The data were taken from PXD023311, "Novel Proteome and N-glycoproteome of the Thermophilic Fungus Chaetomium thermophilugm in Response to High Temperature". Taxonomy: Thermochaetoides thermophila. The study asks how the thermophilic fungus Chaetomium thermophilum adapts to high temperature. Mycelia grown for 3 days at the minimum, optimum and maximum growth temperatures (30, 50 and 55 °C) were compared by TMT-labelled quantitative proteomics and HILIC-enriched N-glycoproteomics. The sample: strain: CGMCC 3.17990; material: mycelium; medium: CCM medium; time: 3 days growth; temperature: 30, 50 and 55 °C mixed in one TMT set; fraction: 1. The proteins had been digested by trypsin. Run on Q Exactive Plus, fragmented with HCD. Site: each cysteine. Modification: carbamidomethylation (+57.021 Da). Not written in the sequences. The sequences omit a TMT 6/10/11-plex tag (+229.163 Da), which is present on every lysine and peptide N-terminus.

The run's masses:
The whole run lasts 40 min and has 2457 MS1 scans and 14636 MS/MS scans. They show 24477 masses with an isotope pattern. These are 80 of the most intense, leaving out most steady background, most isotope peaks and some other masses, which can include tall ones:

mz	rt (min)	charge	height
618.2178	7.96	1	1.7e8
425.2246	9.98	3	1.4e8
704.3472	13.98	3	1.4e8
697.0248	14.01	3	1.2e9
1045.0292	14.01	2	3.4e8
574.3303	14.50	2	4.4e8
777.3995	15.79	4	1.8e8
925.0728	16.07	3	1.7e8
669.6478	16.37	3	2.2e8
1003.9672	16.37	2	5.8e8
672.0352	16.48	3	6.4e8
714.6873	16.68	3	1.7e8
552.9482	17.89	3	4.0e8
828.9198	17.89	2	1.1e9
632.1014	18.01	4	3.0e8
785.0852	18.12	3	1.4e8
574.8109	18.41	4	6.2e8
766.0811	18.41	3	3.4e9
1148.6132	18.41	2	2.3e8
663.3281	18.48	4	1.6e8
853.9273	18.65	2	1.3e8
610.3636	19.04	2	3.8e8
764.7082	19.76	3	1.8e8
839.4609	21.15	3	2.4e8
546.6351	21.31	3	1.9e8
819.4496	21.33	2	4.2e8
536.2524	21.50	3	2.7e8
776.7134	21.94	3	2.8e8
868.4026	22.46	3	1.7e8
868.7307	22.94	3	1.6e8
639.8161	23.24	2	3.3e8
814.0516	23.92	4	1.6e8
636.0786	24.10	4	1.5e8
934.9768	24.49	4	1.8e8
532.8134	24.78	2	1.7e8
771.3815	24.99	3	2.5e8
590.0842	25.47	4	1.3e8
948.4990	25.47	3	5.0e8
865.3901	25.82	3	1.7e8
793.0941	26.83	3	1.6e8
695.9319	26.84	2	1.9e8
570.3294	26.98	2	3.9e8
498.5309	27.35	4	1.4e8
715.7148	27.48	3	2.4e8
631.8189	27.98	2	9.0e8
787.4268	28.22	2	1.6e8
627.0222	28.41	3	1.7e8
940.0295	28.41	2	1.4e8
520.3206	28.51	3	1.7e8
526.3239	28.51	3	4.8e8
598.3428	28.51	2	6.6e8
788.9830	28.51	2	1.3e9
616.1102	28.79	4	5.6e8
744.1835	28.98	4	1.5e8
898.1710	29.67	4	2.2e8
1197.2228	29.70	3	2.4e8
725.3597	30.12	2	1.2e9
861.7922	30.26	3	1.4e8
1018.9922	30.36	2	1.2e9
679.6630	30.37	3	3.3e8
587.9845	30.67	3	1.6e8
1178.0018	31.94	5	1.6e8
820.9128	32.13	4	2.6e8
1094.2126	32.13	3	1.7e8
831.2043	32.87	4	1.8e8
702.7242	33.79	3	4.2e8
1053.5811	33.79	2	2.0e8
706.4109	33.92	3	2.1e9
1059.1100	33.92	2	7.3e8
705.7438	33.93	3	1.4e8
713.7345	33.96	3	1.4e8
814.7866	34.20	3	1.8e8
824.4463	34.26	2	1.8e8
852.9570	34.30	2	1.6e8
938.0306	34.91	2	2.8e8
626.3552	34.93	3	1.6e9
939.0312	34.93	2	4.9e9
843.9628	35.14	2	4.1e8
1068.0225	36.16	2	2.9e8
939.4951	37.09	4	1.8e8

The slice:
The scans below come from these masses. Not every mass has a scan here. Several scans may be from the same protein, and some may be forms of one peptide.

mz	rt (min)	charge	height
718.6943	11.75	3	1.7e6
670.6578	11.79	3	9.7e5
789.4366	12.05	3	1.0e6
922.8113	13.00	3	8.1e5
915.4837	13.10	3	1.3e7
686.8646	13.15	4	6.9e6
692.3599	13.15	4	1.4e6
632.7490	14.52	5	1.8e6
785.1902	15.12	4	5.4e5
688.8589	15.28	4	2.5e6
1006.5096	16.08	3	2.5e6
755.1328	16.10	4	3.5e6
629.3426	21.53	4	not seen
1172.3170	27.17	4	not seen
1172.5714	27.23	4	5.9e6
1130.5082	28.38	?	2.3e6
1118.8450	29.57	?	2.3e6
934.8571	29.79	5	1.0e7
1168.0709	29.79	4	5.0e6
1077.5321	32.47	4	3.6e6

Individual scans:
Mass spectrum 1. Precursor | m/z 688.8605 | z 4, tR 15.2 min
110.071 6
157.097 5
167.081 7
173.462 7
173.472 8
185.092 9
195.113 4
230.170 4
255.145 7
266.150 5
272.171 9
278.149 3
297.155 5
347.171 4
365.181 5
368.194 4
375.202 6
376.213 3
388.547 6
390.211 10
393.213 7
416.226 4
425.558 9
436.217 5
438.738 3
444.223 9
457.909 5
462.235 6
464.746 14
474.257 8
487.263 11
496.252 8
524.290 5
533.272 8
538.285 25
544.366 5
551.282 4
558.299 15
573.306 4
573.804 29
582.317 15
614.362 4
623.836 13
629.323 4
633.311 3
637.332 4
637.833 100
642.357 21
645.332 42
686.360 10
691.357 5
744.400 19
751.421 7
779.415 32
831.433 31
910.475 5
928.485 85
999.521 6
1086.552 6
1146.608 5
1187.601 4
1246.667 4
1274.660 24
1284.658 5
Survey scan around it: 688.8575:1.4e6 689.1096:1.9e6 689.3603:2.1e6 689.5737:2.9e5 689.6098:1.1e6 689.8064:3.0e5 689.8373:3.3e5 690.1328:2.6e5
Matched peaks: 110.071 -> immonium H | 157.097 -> int. PS-CO | 167.081 -> int. PS-H2O | 185.092 -> int. PS | 195.113 -> int. PP | 230.170 -> intact tag | 255.145 -> y2-NH3 | 272.171 -> y2 | 297.155 -> int. PAQ | 368.194 -> int. PAQA | 390.211 -> b5++ | 393.213 -> int. PPPT | 425.558 -> b10+++ | 438.738 -> b6++ | 457.909 -> b11+++ | 464.746 -> y9++ | 474.257 -> b7++ | 487.263 -> y4 | 496.252 -> int. PAQAQ | 538.285 -> b8++ | 551.282 -> int. PPPTSA | 558.299 -> y5 | 573.804 -> b9++ | 614.362 -> a4 | 629.323 -> b10-NH3++ | 637.833 -> b10++ | 642.357 -> b4 | 645.332 -> y6 | 686.360 -> b11++ | 691.357 -> y14++ | 744.400 -> y7 | 751.421 -> a5 | 779.415 -> b5 | 831.433 -> y8 | 910.475 -> y9-H2O | 928.485 -> y9 | 999.521 -> y10 | 1086.552 -> y11 | 1146.608 -> b9 | 1187.601 -> y12 | 1246.667 -> a10 | 1274.660 -> b10 | 1284.658 -> y13
Hits:
* FAGHHPAQAQPPPTSAPSVSASQPR (99%)
From: Uncharacterized protein (CTHT_0029810, G0S8G6, Chaetomium thermophilum)

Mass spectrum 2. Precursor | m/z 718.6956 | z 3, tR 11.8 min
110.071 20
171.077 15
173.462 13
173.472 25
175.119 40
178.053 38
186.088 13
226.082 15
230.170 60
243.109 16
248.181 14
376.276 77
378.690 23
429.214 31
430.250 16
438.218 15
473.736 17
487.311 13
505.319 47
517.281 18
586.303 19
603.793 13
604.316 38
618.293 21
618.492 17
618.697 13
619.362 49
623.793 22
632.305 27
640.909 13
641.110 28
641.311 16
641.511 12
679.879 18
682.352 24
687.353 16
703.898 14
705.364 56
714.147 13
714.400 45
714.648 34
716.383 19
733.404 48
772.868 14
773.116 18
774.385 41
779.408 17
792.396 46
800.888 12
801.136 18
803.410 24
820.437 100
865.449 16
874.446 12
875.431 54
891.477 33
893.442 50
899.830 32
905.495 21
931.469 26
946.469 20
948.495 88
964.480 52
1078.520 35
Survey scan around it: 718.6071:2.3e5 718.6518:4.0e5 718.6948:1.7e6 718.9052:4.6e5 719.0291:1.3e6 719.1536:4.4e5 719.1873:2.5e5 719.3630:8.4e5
Matched peaks: 186.088 -> int. AN | 230.170 -> intact tag | 243.109 -> int. NQ | 376.276 -> y1 | 430.250 -> b2 | 487.311 -> y2-H2O | 505.319 -> y2 | 517.281 -> b3 | 586.303 -> b4-H2O | 604.316 -> b4 | 619.362 -> y3 | 687.353 -> b5-H2O | 705.364 -> b5 | 716.383 -> y4-NH3 | 733.404 -> y4 | 774.385 -> b6-H2O | 792.396 -> b6 | 803.410 -> y5-NH3 | 820.437 -> y5 | 865.449 -> a7 | 874.446 -> y6-NH3 | 875.431 -> b7-H2O | 891.477 -> y6 | 893.442 -> b7 | 931.469 -> y7-NH3 | 946.469 -> b8-H2O | 948.495 -> y7 | 964.480 -> b8 | 1078.520 -> b9
Hits:
* AESSTSTANQGASNNEK (99%)
From: TUG ubiquitin-like domain-containing protein (CTHT_0054180, G0SBN2, Chaetomium thermophilum)

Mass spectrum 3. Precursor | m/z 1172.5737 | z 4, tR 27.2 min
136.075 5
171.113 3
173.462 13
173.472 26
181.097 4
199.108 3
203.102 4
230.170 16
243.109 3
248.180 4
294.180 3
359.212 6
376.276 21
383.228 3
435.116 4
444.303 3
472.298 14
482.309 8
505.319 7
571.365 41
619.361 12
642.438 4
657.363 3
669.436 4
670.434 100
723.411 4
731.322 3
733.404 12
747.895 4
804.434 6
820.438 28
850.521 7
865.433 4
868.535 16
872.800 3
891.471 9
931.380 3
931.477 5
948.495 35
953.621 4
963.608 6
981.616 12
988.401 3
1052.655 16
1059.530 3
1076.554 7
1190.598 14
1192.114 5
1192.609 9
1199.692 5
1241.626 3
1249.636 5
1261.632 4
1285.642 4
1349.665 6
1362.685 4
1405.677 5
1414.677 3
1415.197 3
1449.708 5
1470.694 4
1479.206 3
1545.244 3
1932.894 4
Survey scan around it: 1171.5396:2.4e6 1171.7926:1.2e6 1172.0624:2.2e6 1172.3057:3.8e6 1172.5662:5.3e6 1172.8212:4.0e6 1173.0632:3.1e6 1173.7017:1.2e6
Matched peaks: 171.113 -> int. PT-CO | 181.097 -> int. PT-H2O | 199.108 -> int. PT | 230.170 -> intact tag | 243.109 -> int. NQ | 359.212 -> b1 | 376.276 -> y1 | 383.228 -> int. PTLA | 435.116 -> int. M[+15.9949]GDD | 444.303 -> a2 | 472.298 -> b2 | 505.319 -> y2 | 571.365 -> b3 | 619.361 -> y3 | 642.438 -> a4 | 670.434 -> b4 | 733.404 -> y4 | 820.438 -> y5 | 850.521 -> b6-H2O | 868.535 -> b6 | 891.471 -> y6 | 931.477 -> y7-NH3 | 948.495 -> y7 | 953.621 -> a7 | 963.608 -> b7-H2O | 981.616 -> b7 | 1052.655 -> b8 | 1059.530 -> y8-NH3 | 1076.554 -> y8 | 1190.598 -> y9 | 1192.114 -> y19++ | 1192.609 -> y19++ M+1 | 1199.692 -> b9 | 1261.632 -> y10 | 1349.665 -> y22++ | 1362.685 -> y11 | 1405.677 -> y23-NH3++ | 1449.708 -> y12
Hits:
* EIVVPTLAM[+15.9949]GDDNEEEEADTKAESSTSTANQGASNNEK picked at isotope +2 (95%)
From: TUG ubiquitin-like domain-containing protein (CTHT_0054180, G0SBN2, Chaetomium thermophilum)

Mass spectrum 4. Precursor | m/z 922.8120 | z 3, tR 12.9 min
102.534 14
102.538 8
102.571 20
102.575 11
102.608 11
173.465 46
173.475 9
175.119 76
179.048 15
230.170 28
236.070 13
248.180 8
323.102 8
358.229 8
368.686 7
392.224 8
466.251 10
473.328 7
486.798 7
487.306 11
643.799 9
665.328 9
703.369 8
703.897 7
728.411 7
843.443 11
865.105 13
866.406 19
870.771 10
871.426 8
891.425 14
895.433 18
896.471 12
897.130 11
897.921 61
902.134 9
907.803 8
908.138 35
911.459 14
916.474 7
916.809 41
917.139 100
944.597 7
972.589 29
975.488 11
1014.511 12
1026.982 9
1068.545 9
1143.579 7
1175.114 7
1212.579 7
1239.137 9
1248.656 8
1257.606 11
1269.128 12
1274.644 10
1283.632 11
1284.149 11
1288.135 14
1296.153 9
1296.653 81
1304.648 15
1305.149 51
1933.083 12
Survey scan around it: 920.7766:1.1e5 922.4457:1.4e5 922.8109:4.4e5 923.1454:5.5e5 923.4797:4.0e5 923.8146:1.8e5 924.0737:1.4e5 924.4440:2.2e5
Matched peaks: none
Hits: no reliable match

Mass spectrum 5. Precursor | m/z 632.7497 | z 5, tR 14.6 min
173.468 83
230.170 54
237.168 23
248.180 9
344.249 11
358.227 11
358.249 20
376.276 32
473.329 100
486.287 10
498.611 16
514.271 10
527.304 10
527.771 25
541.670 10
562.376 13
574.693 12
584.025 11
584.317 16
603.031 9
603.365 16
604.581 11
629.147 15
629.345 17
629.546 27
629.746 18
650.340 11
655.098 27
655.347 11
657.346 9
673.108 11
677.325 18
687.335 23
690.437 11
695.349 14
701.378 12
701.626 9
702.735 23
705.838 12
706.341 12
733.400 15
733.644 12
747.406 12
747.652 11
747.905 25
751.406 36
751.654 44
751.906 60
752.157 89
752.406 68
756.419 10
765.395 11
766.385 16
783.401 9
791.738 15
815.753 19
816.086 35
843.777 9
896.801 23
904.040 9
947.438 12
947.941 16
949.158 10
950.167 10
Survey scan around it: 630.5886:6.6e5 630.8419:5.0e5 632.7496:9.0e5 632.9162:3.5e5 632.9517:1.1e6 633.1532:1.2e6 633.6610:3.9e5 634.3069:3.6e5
Matched peaks: 230.170 -> intact tag | 237.168 -> y2++ | 358.227 -> b1 | 358.249 -> b2++ | 376.276 -> y1 | 473.329 -> y2 | 527.771 -> y8++ | 584.025 -> b10+++ | 603.031 -> b11+++ | 603.365 -> b11+++ M+1 | 629.147 -> parent-H2O^5 | 629.345 -> parent-NH3^5 | 629.546 -> parent-NH3^5 M+1 | 629.746 -> parent-NH3^5 M+2 | 677.325 -> y11++ | 702.735 -> b14+++ | 705.838 -> y12++ | 706.341 -> y12++ M+1 | 783.401 -> y19+++ | 815.753 -> y20+++ | 816.086 -> y20+++ M+1 | 843.777 -> b18+++ | 904.040 -> b11++ | 947.438 -> y17++ | 947.941 -> y17++ M+1
Hits:
* QKPPKPSGNQGPSDNATDSAPK with a sodium ion in place of a proton (+21.982 Da) (unlocalised) (40%)
* another sequence or form (60%)
From: Putative cell fusion protein (CTHT_0014600, G0S1S1, Chaetomium thermophilum), if the peptide is right

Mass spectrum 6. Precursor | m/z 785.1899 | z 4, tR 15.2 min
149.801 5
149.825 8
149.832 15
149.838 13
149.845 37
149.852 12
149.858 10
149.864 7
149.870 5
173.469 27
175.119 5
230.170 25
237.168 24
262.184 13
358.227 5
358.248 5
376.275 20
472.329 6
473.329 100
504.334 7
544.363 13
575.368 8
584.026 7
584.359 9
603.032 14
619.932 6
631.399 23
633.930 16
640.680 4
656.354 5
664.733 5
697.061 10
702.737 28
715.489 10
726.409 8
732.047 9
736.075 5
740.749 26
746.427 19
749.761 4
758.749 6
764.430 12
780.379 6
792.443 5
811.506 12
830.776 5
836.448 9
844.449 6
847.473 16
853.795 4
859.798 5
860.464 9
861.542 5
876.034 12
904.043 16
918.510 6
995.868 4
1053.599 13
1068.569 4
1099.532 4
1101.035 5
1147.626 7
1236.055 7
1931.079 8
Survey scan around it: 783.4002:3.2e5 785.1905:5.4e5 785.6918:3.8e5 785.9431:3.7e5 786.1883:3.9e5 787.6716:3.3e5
Matched peaks: 230.170 -> intact tag | 237.168 -> y2++ | 358.227 -> b1 | 358.248 -> b2++ | 376.275 -> y1 | 473.329 -> y2 | 544.363 -> y3 | 584.026 -> b10+++ | 584.359 -> b10+++ M+1 | 603.032 -> b11+++ | 631.399 -> y4 | 633.930 -> b5++ | 702.737 -> b14+++ | 715.489 -> b2 | 740.749 -> b15+++ | 746.427 -> y5 | 764.430 -> b16+++ | 811.506 -> b9++ | 836.448 -> b18+++ | 847.473 -> y6 | 904.043 -> b11++ | 918.510 -> y7 | 1053.599 -> b14++
Hits:
* QKPPKPSGNQGPSDNATDSAPK (99%)
From: Putative cell fusion protein (CTHT_0014600, G0S1S1, Chaetomium thermophilum)

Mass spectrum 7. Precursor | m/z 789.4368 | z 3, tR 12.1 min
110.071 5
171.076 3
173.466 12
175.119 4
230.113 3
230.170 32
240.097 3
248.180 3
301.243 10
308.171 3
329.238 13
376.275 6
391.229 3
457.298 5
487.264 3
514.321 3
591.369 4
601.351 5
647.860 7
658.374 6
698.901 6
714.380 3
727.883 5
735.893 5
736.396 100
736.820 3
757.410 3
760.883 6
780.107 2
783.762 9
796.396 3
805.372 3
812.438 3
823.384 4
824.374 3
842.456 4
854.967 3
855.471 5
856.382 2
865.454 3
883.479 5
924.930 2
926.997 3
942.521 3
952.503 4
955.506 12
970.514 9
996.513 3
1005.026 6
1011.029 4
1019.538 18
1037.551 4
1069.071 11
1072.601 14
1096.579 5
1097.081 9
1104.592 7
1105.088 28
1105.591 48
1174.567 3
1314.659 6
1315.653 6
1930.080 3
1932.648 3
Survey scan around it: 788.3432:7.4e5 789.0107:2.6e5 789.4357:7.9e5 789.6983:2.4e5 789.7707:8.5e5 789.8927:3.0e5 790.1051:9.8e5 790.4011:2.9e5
Matched peaks: 230.170 -> intact tag | 301.243 -> a1 | 329.238 -> b1 | 376.275 -> y1 | 457.298 -> b2 | 514.321 -> b3 | 591.369 -> y3 | 601.351 -> b4 | 647.860 -> b11++ | 658.374 -> b5 | 698.901 -> y10++ | 783.762 -> parent-NH3+++ | 842.456 -> b7 | 854.967 -> y13++ | 855.471 -> y13++ M+1 | 883.479 -> y14++ | 926.997 -> y15++ | 942.521 -> a8 | 952.503 -> b8-H2O | 955.506 -> y16++ | 970.514 -> b8 | 1011.029 -> y17-NH3++ | 1019.538 -> y17++ | 1072.601 -> y7
Hits:
* VQGSGPSQPARPQQQSQK (99%)
From: Uncharacterized protein (CTHT_0011520, G0S0W9, Chaetomium thermophilum)

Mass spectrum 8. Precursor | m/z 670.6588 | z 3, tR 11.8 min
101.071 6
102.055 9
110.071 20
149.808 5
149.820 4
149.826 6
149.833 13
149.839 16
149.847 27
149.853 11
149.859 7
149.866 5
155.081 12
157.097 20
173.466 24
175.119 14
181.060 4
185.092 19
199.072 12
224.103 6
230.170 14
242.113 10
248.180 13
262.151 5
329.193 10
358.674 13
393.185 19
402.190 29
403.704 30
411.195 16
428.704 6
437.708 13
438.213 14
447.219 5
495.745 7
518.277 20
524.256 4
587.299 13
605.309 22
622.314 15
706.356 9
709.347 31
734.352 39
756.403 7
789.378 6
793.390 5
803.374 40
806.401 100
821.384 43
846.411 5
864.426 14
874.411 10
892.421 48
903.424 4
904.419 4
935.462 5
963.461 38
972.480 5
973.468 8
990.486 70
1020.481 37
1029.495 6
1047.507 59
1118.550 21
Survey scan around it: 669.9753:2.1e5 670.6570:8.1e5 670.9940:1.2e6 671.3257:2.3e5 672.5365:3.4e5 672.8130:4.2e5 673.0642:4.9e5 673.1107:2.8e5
Matched peaks: 102.055 -> immonium E | 155.081 -> int. GP | 157.097 -> int. PS-CO | 175.119 -> y1 | 185.092 -> int. PS | 224.103 -> int. GPS-H2O | 230.170 -> intact tag | 242.113 -> int. GPS | 262.151 -> y2 | 403.704 -> y8++ | 438.213 -> y9-H2O++ | 447.219 -> y9++ | 495.745 -> y10++ | 518.277 -> b4 | 524.256 -> y11++ | 587.299 -> b5-H2O | 605.309 -> b5 | 622.314 -> y6 | 706.356 -> a6 | 709.347 -> y7 | 734.352 -> b6 | 789.378 -> y8-NH3 | 793.390 -> a7 | 803.374 -> b7-H2O | 806.401 -> y8 | 821.384 -> b7 | 864.426 -> a8 | 874.411 -> b8-H2O | 892.421 -> b8 | 935.462 -> a9 | 963.461 -> b9 | 972.480 -> y10-H2O | 990.486 -> y10 | 1020.481 -> b10 | 1029.495 -> y11-H2O | 1047.507 -> y11 | 1118.550 -> y12
Hits:
* GSSGSESAAGPSPSSSSVSR (99%)
From: Fe2OG dioxygenase domain-containing protein (CTHT_0024140, G0S5A7, Chaetomium thermophilum)

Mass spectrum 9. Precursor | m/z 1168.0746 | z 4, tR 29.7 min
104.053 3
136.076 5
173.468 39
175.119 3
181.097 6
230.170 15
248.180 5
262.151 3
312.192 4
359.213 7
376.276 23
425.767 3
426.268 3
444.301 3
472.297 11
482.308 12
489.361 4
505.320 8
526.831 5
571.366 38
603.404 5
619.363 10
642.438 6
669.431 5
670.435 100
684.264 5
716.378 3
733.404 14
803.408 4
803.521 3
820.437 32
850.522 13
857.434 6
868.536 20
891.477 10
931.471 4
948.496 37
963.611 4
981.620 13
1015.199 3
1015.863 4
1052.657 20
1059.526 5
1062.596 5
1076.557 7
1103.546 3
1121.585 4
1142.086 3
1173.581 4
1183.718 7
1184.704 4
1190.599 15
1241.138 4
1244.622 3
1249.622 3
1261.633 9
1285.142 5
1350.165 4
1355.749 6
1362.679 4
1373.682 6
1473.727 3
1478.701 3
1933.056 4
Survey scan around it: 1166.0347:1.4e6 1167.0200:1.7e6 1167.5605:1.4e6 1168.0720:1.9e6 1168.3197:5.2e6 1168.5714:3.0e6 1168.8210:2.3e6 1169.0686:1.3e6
Against scan 2, this peptide measures about 2515.20 Da heavier. Shared peaks include that scan's y1, y2, y3, y4, y5, y6 and y7.
Matched peaks: 104.053 -> immonium M | 230.170 -> intact tag | 312.192 -> int. PTL | 359.213 -> b1 | 376.276 -> y1 | 444.301 -> a2 | 472.297 -> b2 | 505.320 -> y2 | 571.366 -> b3 | 619.363 -> y3 | 642.438 -> a4 | 670.435 -> b4 | 716.378 -> y4-NH3 | 733.404 -> y4 | 803.408 -> y5-NH3 | 820.437 -> y5 | 850.522 -> b6-H2O | 868.536 -> b6 | 891.477 -> y6 | 931.471 -> y7-NH3 | 948.496 -> y7 | 963.611 -> b7-H2O | 981.620 -> b7 | 1052.657 -> b8 | 1059.526 -> y8-NH3 | 1076.557 -> y8 | 1173.581 -> y9-NH3 | 1190.599 -> y9 | 1249.622 -> y20++ | 1261.633 -> y10 | 1285.142 -> y21++ | 1355.749 -> b11 | 1362.679 -> y11 | 1478.701 -> y24++
Hits:
* EIVVPTLAMGDDNEEEEADTKAESSTSTANQGASNNEK (99%)
From: TUG ubiquitin-like domain-containing protein (CTHT_0054180, G0SBN2, Chaetomium thermophilum)

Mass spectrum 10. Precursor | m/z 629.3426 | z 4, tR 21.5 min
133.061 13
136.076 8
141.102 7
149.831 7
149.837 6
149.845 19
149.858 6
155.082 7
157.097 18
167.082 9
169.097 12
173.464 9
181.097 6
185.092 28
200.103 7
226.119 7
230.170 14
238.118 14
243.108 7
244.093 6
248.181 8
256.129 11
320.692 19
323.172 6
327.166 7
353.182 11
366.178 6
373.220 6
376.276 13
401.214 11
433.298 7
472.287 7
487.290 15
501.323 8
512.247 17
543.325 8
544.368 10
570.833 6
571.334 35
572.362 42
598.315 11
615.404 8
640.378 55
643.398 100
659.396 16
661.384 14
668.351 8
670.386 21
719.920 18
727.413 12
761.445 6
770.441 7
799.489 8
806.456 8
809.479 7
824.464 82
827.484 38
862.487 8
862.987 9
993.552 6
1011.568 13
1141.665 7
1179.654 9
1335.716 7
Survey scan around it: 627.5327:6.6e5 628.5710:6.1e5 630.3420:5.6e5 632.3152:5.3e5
Matched peaks: 141.102 -> int. AP-CO | 155.082 -> int. PG | 157.097 -> int. PS-CO | 167.082 -> int. PS-H2O | 169.097 -> int. AP | 185.092 -> int. PS | 200.103 -> int. GAA | 226.119 -> int. QP | 230.170 -> intact tag | 238.118 -> int. APS-H2O | 256.129 -> int. APS | 320.692 -> y6++ | 323.172 -> int. PAPG | 327.166 -> int. AAPS | 353.182 -> int. APSP | 373.220 -> y3 | 472.287 -> y4 | 501.323 -> b3 | 512.247 -> int. PGTAGQ | 543.325 -> y5 | 544.368 -> a4 | 572.362 -> b4 | 615.404 -> a5 | 640.378 -> y6 | 643.398 -> b5 | 668.351 -> y14++ | 727.413 -> y7 | 799.489 -> a7 | 806.456 -> y8-H2O | 809.479 -> b7-H2O | 824.464 -> y8 | 827.484 -> b7 | 993.552 -> b9-H2O | 1011.568 -> b9 | 1179.654 -> b11 | 1335.716 -> y14
Hits:
* LTGAAPSPSPAPGTAGQPSPAVTPR (99%)
From: Bromo domain-containing protein (CTHT_0058510, G0SCV5, Chaetomium thermophilum)

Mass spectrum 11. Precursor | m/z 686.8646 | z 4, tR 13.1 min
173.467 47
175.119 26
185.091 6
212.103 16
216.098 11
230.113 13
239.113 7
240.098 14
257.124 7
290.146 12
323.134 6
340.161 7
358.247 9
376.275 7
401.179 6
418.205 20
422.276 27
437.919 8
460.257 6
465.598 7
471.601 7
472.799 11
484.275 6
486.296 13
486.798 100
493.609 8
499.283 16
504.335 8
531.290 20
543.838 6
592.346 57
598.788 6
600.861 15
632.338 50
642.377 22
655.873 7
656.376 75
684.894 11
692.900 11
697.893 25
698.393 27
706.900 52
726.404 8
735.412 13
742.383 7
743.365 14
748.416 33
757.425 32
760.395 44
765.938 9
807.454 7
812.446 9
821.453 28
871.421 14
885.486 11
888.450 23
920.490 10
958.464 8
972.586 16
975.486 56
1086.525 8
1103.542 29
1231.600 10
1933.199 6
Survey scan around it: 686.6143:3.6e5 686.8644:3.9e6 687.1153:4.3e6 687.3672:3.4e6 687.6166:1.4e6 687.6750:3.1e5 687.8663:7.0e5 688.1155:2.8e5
Matched peaks: 175.119 -> y1 | 212.103 -> int. PN | 216.098 -> int. QS | 230.113 -> int. QT | 257.124 -> int. QQ | 290.146 -> y2 | 340.161 -> int. PNQ | 358.247 -> b2++ | 401.179 -> y3-NH3 | 418.205 -> y3 | 422.276 -> b3++ | 486.798 -> b4++ | 531.290 -> y4 | 592.346 -> b6++ | 632.338 -> y5 | 656.376 -> b7++ | 697.893 -> b8-H2O++ | 698.393 -> b8-NH3++ | 706.900 -> b8++ | 742.383 -> y6-H2O | 743.365 -> y6-NH3 | 748.416 -> b9-H2O++ | 757.425 -> b9++ | 760.395 -> y6 | 812.446 -> b10-H2O++ | 821.453 -> b10++ | 871.421 -> y7-NH3 | 885.486 -> b11++ | 888.450 -> y7 | 920.490 -> b12-NH3++ | 958.464 -> y8-NH3 | 972.586 -> b4 | 975.486 -> y8 | 1086.525 -> y9-NH3 | 1103.542 -> y9 | 1231.600 -> y10
Hits:
* QKQEPNQTTQQSQQTLQDR (99%)
From: Uncharacterized protein (CTHT_0011520, G0S0W9, Chaetomium thermophilum)

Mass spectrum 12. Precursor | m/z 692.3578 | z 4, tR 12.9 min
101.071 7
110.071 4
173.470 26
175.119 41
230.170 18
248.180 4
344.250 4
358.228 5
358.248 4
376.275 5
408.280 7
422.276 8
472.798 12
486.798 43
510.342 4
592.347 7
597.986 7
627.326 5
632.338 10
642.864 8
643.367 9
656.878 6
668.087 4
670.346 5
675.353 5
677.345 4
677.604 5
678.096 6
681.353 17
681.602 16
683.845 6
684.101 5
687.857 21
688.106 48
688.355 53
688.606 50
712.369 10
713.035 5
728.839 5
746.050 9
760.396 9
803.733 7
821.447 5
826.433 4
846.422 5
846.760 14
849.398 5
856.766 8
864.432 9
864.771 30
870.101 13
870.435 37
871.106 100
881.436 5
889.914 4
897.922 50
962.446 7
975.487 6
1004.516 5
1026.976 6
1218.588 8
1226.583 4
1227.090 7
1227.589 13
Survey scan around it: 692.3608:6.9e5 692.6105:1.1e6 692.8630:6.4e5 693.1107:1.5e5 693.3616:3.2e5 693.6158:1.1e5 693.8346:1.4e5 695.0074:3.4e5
Matched peaks: none
Hits: no confident match

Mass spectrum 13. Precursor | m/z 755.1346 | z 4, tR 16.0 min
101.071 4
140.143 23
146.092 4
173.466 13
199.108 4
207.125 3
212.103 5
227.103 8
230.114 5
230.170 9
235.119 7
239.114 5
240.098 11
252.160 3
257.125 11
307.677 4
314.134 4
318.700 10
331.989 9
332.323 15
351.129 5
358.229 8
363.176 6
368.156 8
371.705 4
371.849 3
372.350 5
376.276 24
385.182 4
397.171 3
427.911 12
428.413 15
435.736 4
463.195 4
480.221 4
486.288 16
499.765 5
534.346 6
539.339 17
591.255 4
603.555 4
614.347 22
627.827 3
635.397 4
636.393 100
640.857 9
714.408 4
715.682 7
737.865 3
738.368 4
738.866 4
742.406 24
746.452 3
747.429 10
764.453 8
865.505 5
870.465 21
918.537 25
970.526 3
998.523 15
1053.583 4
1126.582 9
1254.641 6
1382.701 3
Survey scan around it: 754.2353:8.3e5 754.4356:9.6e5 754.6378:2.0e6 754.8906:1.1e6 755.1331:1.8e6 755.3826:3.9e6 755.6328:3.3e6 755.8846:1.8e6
Matched peaks: 101.071 -> immonium Q | 199.108 -> int. PE-CO | 212.103 -> int. NP | 227.103 -> int. PE | 230.114 -> int. TQ | 230.170 -> intact tag | 257.125 -> int. QQ | 314.134 -> int. PES | 318.700 -> y3++ | 358.229 -> b1 | 376.276 -> y1 | 385.182 -> int. QQQ | 486.288 -> b2 | 539.339 -> y2 | 614.347 -> b3 | 636.393 -> y3 | 714.408 -> a4 | 742.406 -> b4 | 747.429 -> y4-NH3 | 764.453 -> y4 | 865.505 -> y5 | 870.465 -> b5 | 970.526 -> a6 | 998.523 -> b6 | 1053.583 -> y7 | 1126.582 -> b7 | 1254.641 -> b8 | 1382.701 -> b9
Hits:
* QQQQQQQQQQNNPESTTQPYK (99%)
From: F-box domain-containing protein (CTHT_0006740, G0RYH8, Chaetomium thermophilum)

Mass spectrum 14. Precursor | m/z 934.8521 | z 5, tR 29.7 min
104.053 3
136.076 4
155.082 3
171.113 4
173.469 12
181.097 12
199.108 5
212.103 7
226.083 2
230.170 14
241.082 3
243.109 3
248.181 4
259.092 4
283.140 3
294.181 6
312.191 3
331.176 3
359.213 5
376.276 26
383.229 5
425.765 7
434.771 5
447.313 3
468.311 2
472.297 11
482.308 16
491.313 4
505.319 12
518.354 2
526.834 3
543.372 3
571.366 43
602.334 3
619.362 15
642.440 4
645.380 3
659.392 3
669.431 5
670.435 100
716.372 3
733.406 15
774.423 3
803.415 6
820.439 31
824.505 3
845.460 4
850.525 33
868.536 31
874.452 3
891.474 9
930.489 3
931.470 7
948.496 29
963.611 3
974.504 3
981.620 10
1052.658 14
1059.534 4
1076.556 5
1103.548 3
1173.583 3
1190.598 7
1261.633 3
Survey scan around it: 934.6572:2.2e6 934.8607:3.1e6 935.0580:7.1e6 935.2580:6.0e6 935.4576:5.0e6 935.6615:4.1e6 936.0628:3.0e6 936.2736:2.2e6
Relative to scan 9, the neutral mass is about 0.95 Da heavier. The peaks in common include that scan's y3, y4, y5, y6, y7, y8, y9 and y10.
Matched peaks: 104.053 -> immonium M | 171.113 -> int. PT-CO | 181.097 -> int. PT-H2O | 199.108 -> int. PT | 230.170 -> intact tag | 241.082 -> int. EE-H2O | 243.109 -> int. NQ | 259.092 -> int. EE | 294.181 -> int. PTL-H2O | 312.191 -> int. PTL | 359.213 -> b1 | 376.276 -> y1 | 383.229 -> int. PTLA | 472.297 -> b2 | 505.319 -> y2 | 543.372 -> a3 | 571.366 -> b3 | 602.334 -> y3-NH3 | 619.362 -> y3 | 642.440 -> a4 | 645.380 -> int. ADTK | 659.392 -> int. TKAE | 670.435 -> b4 | 716.372 -> y4-NH3 | 733.406 -> y4 | 803.415 -> y5-NH3 | 820.439 -> y5 | 850.525 -> b6-H2O | 868.536 -> b6 | 874.452 -> y6-NH3 | 891.474 -> y6 | 930.489 -> y7-H2O | 931.470 -> y7-NH3 | 948.496 -> y7 | 963.611 -> b7-H2O | 981.620 -> b7 | 1052.658 -> b8 | 1059.534 -> y8-NH3 | 1076.556 -> y8 | 1190.598 -> y9 | 1261.633 -> y10
Hits:
* EIVVPTLAMGDDN[+0.9840]EEEEADTKAESSTSTANQGASNNEK (50%)
* EIVVPTLAMGDDNEEEEADTKAESSTSTANQGASNNEK picked at isotope +1 (35%)
From: TUG ubiquitin-like domain-containing protein (CTHT_0054180, G0SBN2, Chaetomium thermophilum)

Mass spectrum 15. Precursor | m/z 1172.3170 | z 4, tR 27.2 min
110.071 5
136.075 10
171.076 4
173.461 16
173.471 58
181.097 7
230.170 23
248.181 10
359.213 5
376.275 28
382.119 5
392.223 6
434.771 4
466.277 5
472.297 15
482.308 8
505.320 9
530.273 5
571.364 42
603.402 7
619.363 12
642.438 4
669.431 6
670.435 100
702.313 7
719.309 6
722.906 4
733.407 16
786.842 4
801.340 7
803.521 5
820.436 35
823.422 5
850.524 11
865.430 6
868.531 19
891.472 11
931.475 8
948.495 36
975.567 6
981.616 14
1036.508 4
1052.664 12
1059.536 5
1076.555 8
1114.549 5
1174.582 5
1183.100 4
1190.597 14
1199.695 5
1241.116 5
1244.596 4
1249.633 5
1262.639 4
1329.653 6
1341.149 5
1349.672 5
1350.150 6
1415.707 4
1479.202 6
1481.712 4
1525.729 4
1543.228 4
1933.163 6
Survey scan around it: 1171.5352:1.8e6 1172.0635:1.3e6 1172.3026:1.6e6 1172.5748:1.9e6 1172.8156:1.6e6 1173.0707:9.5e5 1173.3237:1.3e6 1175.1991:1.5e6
Matched peaks: 230.170 -> intact tag | 359.213 -> b1 | 376.275 -> y1 | 472.297 -> b2 | 505.320 -> y2 | 530.273 -> y8-NH3++ | 571.364 -> b3 | 619.363 -> y3 | 642.438 -> a4 | 670.435 -> b4 | 733.407 -> y4 | 820.436 -> y5 | 850.524 -> b6-H2O | 868.531 -> b6 | 891.472 -> y6 | 931.475 -> y7-NH3 | 948.495 -> y7 | 981.616 -> b7 | 1052.664 -> b8 | 1059.536 -> y8-NH3 | 1076.555 -> y8 | 1183.100 -> y19-H2O++ | 1190.597 -> y9 | 1199.695 -> b9 | 1241.116 -> y20-NH3++ | 1244.596 -> y10-NH3 | 1249.633 -> y20++ | 1341.149 -> y22-NH3++ | 1349.672 -> y22++ | 1543.228 -> y25++
Hits:
* EIVVPTLAM[+15.9949]GDDNEEEEADTKAESSTSTANQGASNNEK picked at isotope +1 (75%)
* EIVVPTLAM[+15.9949]GDDN[+0.9840]EEEEADTKAESSTSTANQGASNNEK (20%)
From: TUG ubiquitin-like domain-containing protein (CTHT_0054180, G0SBN2, Chaetomium thermophilum)

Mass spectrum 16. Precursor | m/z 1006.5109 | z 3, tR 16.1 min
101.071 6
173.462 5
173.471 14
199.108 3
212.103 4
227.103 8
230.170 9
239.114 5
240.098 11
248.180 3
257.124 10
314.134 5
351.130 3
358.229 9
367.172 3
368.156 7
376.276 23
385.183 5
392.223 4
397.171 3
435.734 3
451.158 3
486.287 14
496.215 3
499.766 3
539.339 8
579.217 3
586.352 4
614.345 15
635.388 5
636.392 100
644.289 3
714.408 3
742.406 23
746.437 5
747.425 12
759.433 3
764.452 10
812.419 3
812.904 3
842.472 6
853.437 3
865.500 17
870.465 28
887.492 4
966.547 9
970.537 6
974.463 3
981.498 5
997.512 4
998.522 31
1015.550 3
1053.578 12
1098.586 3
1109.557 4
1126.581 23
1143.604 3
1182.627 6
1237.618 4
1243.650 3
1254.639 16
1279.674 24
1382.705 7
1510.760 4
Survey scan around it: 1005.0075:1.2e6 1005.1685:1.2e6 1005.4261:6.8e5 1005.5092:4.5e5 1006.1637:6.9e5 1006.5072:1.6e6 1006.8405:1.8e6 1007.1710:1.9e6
Same neutral mass as scan 13, at another charge and at about the same time. The peaks in common include that scan's b8, b9, y1, y2, y3, y4, y5 and y7.
Matched peaks: 101.071 -> immonium Q | 199.108 -> int. PE-CO | 212.103 -> int. NP | 227.103 -> int. PE | 230.170 -> intact tag | 257.124 -> int. QQ | 314.134 -> int. PES | 358.229 -> b1 | 376.276 -> y1 | 385.183 -> int. QQQ | 486.287 -> b2 | 539.339 -> y2 | 586.352 -> a3 | 614.345 -> b3 | 636.392 -> y3 | 644.289 -> int. PESTTQ | 714.408 -> a4 | 742.406 -> b4 | 746.437 -> y4-H2O | 747.425 -> y4-NH3 | 764.452 -> y4 | 842.472 -> a5 | 853.437 -> b5-NH3 | 865.500 -> y5 | 870.465 -> b5 | 966.547 -> y6 | 981.498 -> b6-NH3 | 998.522 -> b6 | 1053.578 -> y7 | 1098.586 -> a7 | 1109.557 -> b7-NH3 | 1126.581 -> b7 | 1182.627 -> y8 | 1237.618 -> b8-NH3 | 1254.639 -> b8 | 1279.674 -> y9 | 1382.705 -> b9 | 1510.760 -> b10
Hits:
* QQQQQQQQQQNNPESTTQPYK (99%)
From: F-box domain-containing protein (CTHT_0006740, G0RYH8, Chaetomium thermophilum)

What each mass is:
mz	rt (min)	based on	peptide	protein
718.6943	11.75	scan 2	AESSTSTANQGASNNEK	TUG ubiquitin-like domain-containing protein (G0SBN2)
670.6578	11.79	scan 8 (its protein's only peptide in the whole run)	GSSGSESAAGPSPSSSSVSR	Fe2OG dioxygenase domain-containing protein (G0S5A7) (rests on one peptide)
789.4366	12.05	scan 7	VQGSGPSQPARPQQQSQK	Uncharacterized protein (G0S0W9)
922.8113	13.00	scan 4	unassigned	-
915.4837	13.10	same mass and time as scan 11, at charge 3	QKQEPNQTTQQSQQTLQDR	Uncharacterized protein (G0S0W9)
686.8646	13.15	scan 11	QKQEPNQTTQQSQQTLQDR	Uncharacterized protein (G0S0W9)
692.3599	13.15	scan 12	unassigned	-
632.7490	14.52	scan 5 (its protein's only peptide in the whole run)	QKPPKPSGNQGPSDNATDSAPK with a sodium ion in place of a proton (+21.982 Da); the site is not settled (only a guess)	Putative cell fusion protein (G0S1S1), if the peptide is right (rests on one peptide)
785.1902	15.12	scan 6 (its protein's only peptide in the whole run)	QKPPKPSGNQGPSDNATDSAPK	Putative cell fusion protein (G0S1S1) (rests on one peptide)
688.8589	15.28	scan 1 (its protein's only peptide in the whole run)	FAGHHPAQAQPPPTSAPSVSASQPR	Uncharacterized protein (G0S8G6) (rests on one peptide)
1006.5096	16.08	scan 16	QQQQQQQQQQNNPESTTQPYK	F-box domain-containing protein (G0RYH8)
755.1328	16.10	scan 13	QQQQQQQQQQNNPESTTQPYK	F-box domain-containing protein (G0RYH8)
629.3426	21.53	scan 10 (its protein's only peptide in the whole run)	LTGAAPSPSPAPGTAGQPSPAVTPR	Bromo domain-containing protein (G0SCV5) (rests on one peptide)
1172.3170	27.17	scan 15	EIVVPTLAM[+15.9949]GDDNEEEEADTKAESSTSTANQGASNNEK picked at isotope +1 (uncertain)	TUG ubiquitin-like domain-containing protein (G0SBN2)
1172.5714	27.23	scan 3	EIVVPTLAM[+15.9949]GDDNEEEEADTKAESSTSTANQGASNNEK picked at isotope +2	TUG ubiquitin-like domain-containing protein (G0SBN2)
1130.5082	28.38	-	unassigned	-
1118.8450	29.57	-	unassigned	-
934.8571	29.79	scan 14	EIVVPTLAMGDDN[+0.9840]EEEEADTKAESSTSTANQGASNNEK (uncertain)	TUG ubiquitin-like domain-containing protein (G0SBN2)
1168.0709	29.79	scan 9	EIVVPTLAMGDDNEEEEADTKAESSTSTANQGASNNEK	TUG ubiquitin-like domain-containing protein (G0SBN2)
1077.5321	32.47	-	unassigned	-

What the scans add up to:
- Scans 2, 3, 9, 14 and 15: 2 peptides of TUG ubiquitin-like domain-containing protein (CTHT_0054180, G0SBN2, Chaetomium thermophilum). These scans cover residues 412-449 of its 474 residues.
- Scans 7 and 11: 2 peptides of Uncharacterized protein (CTHT_0011520, G0S0W9, Chaetomium thermophilum). These scans cover residues 357-375 and 1370-1387 of its 1990 residues.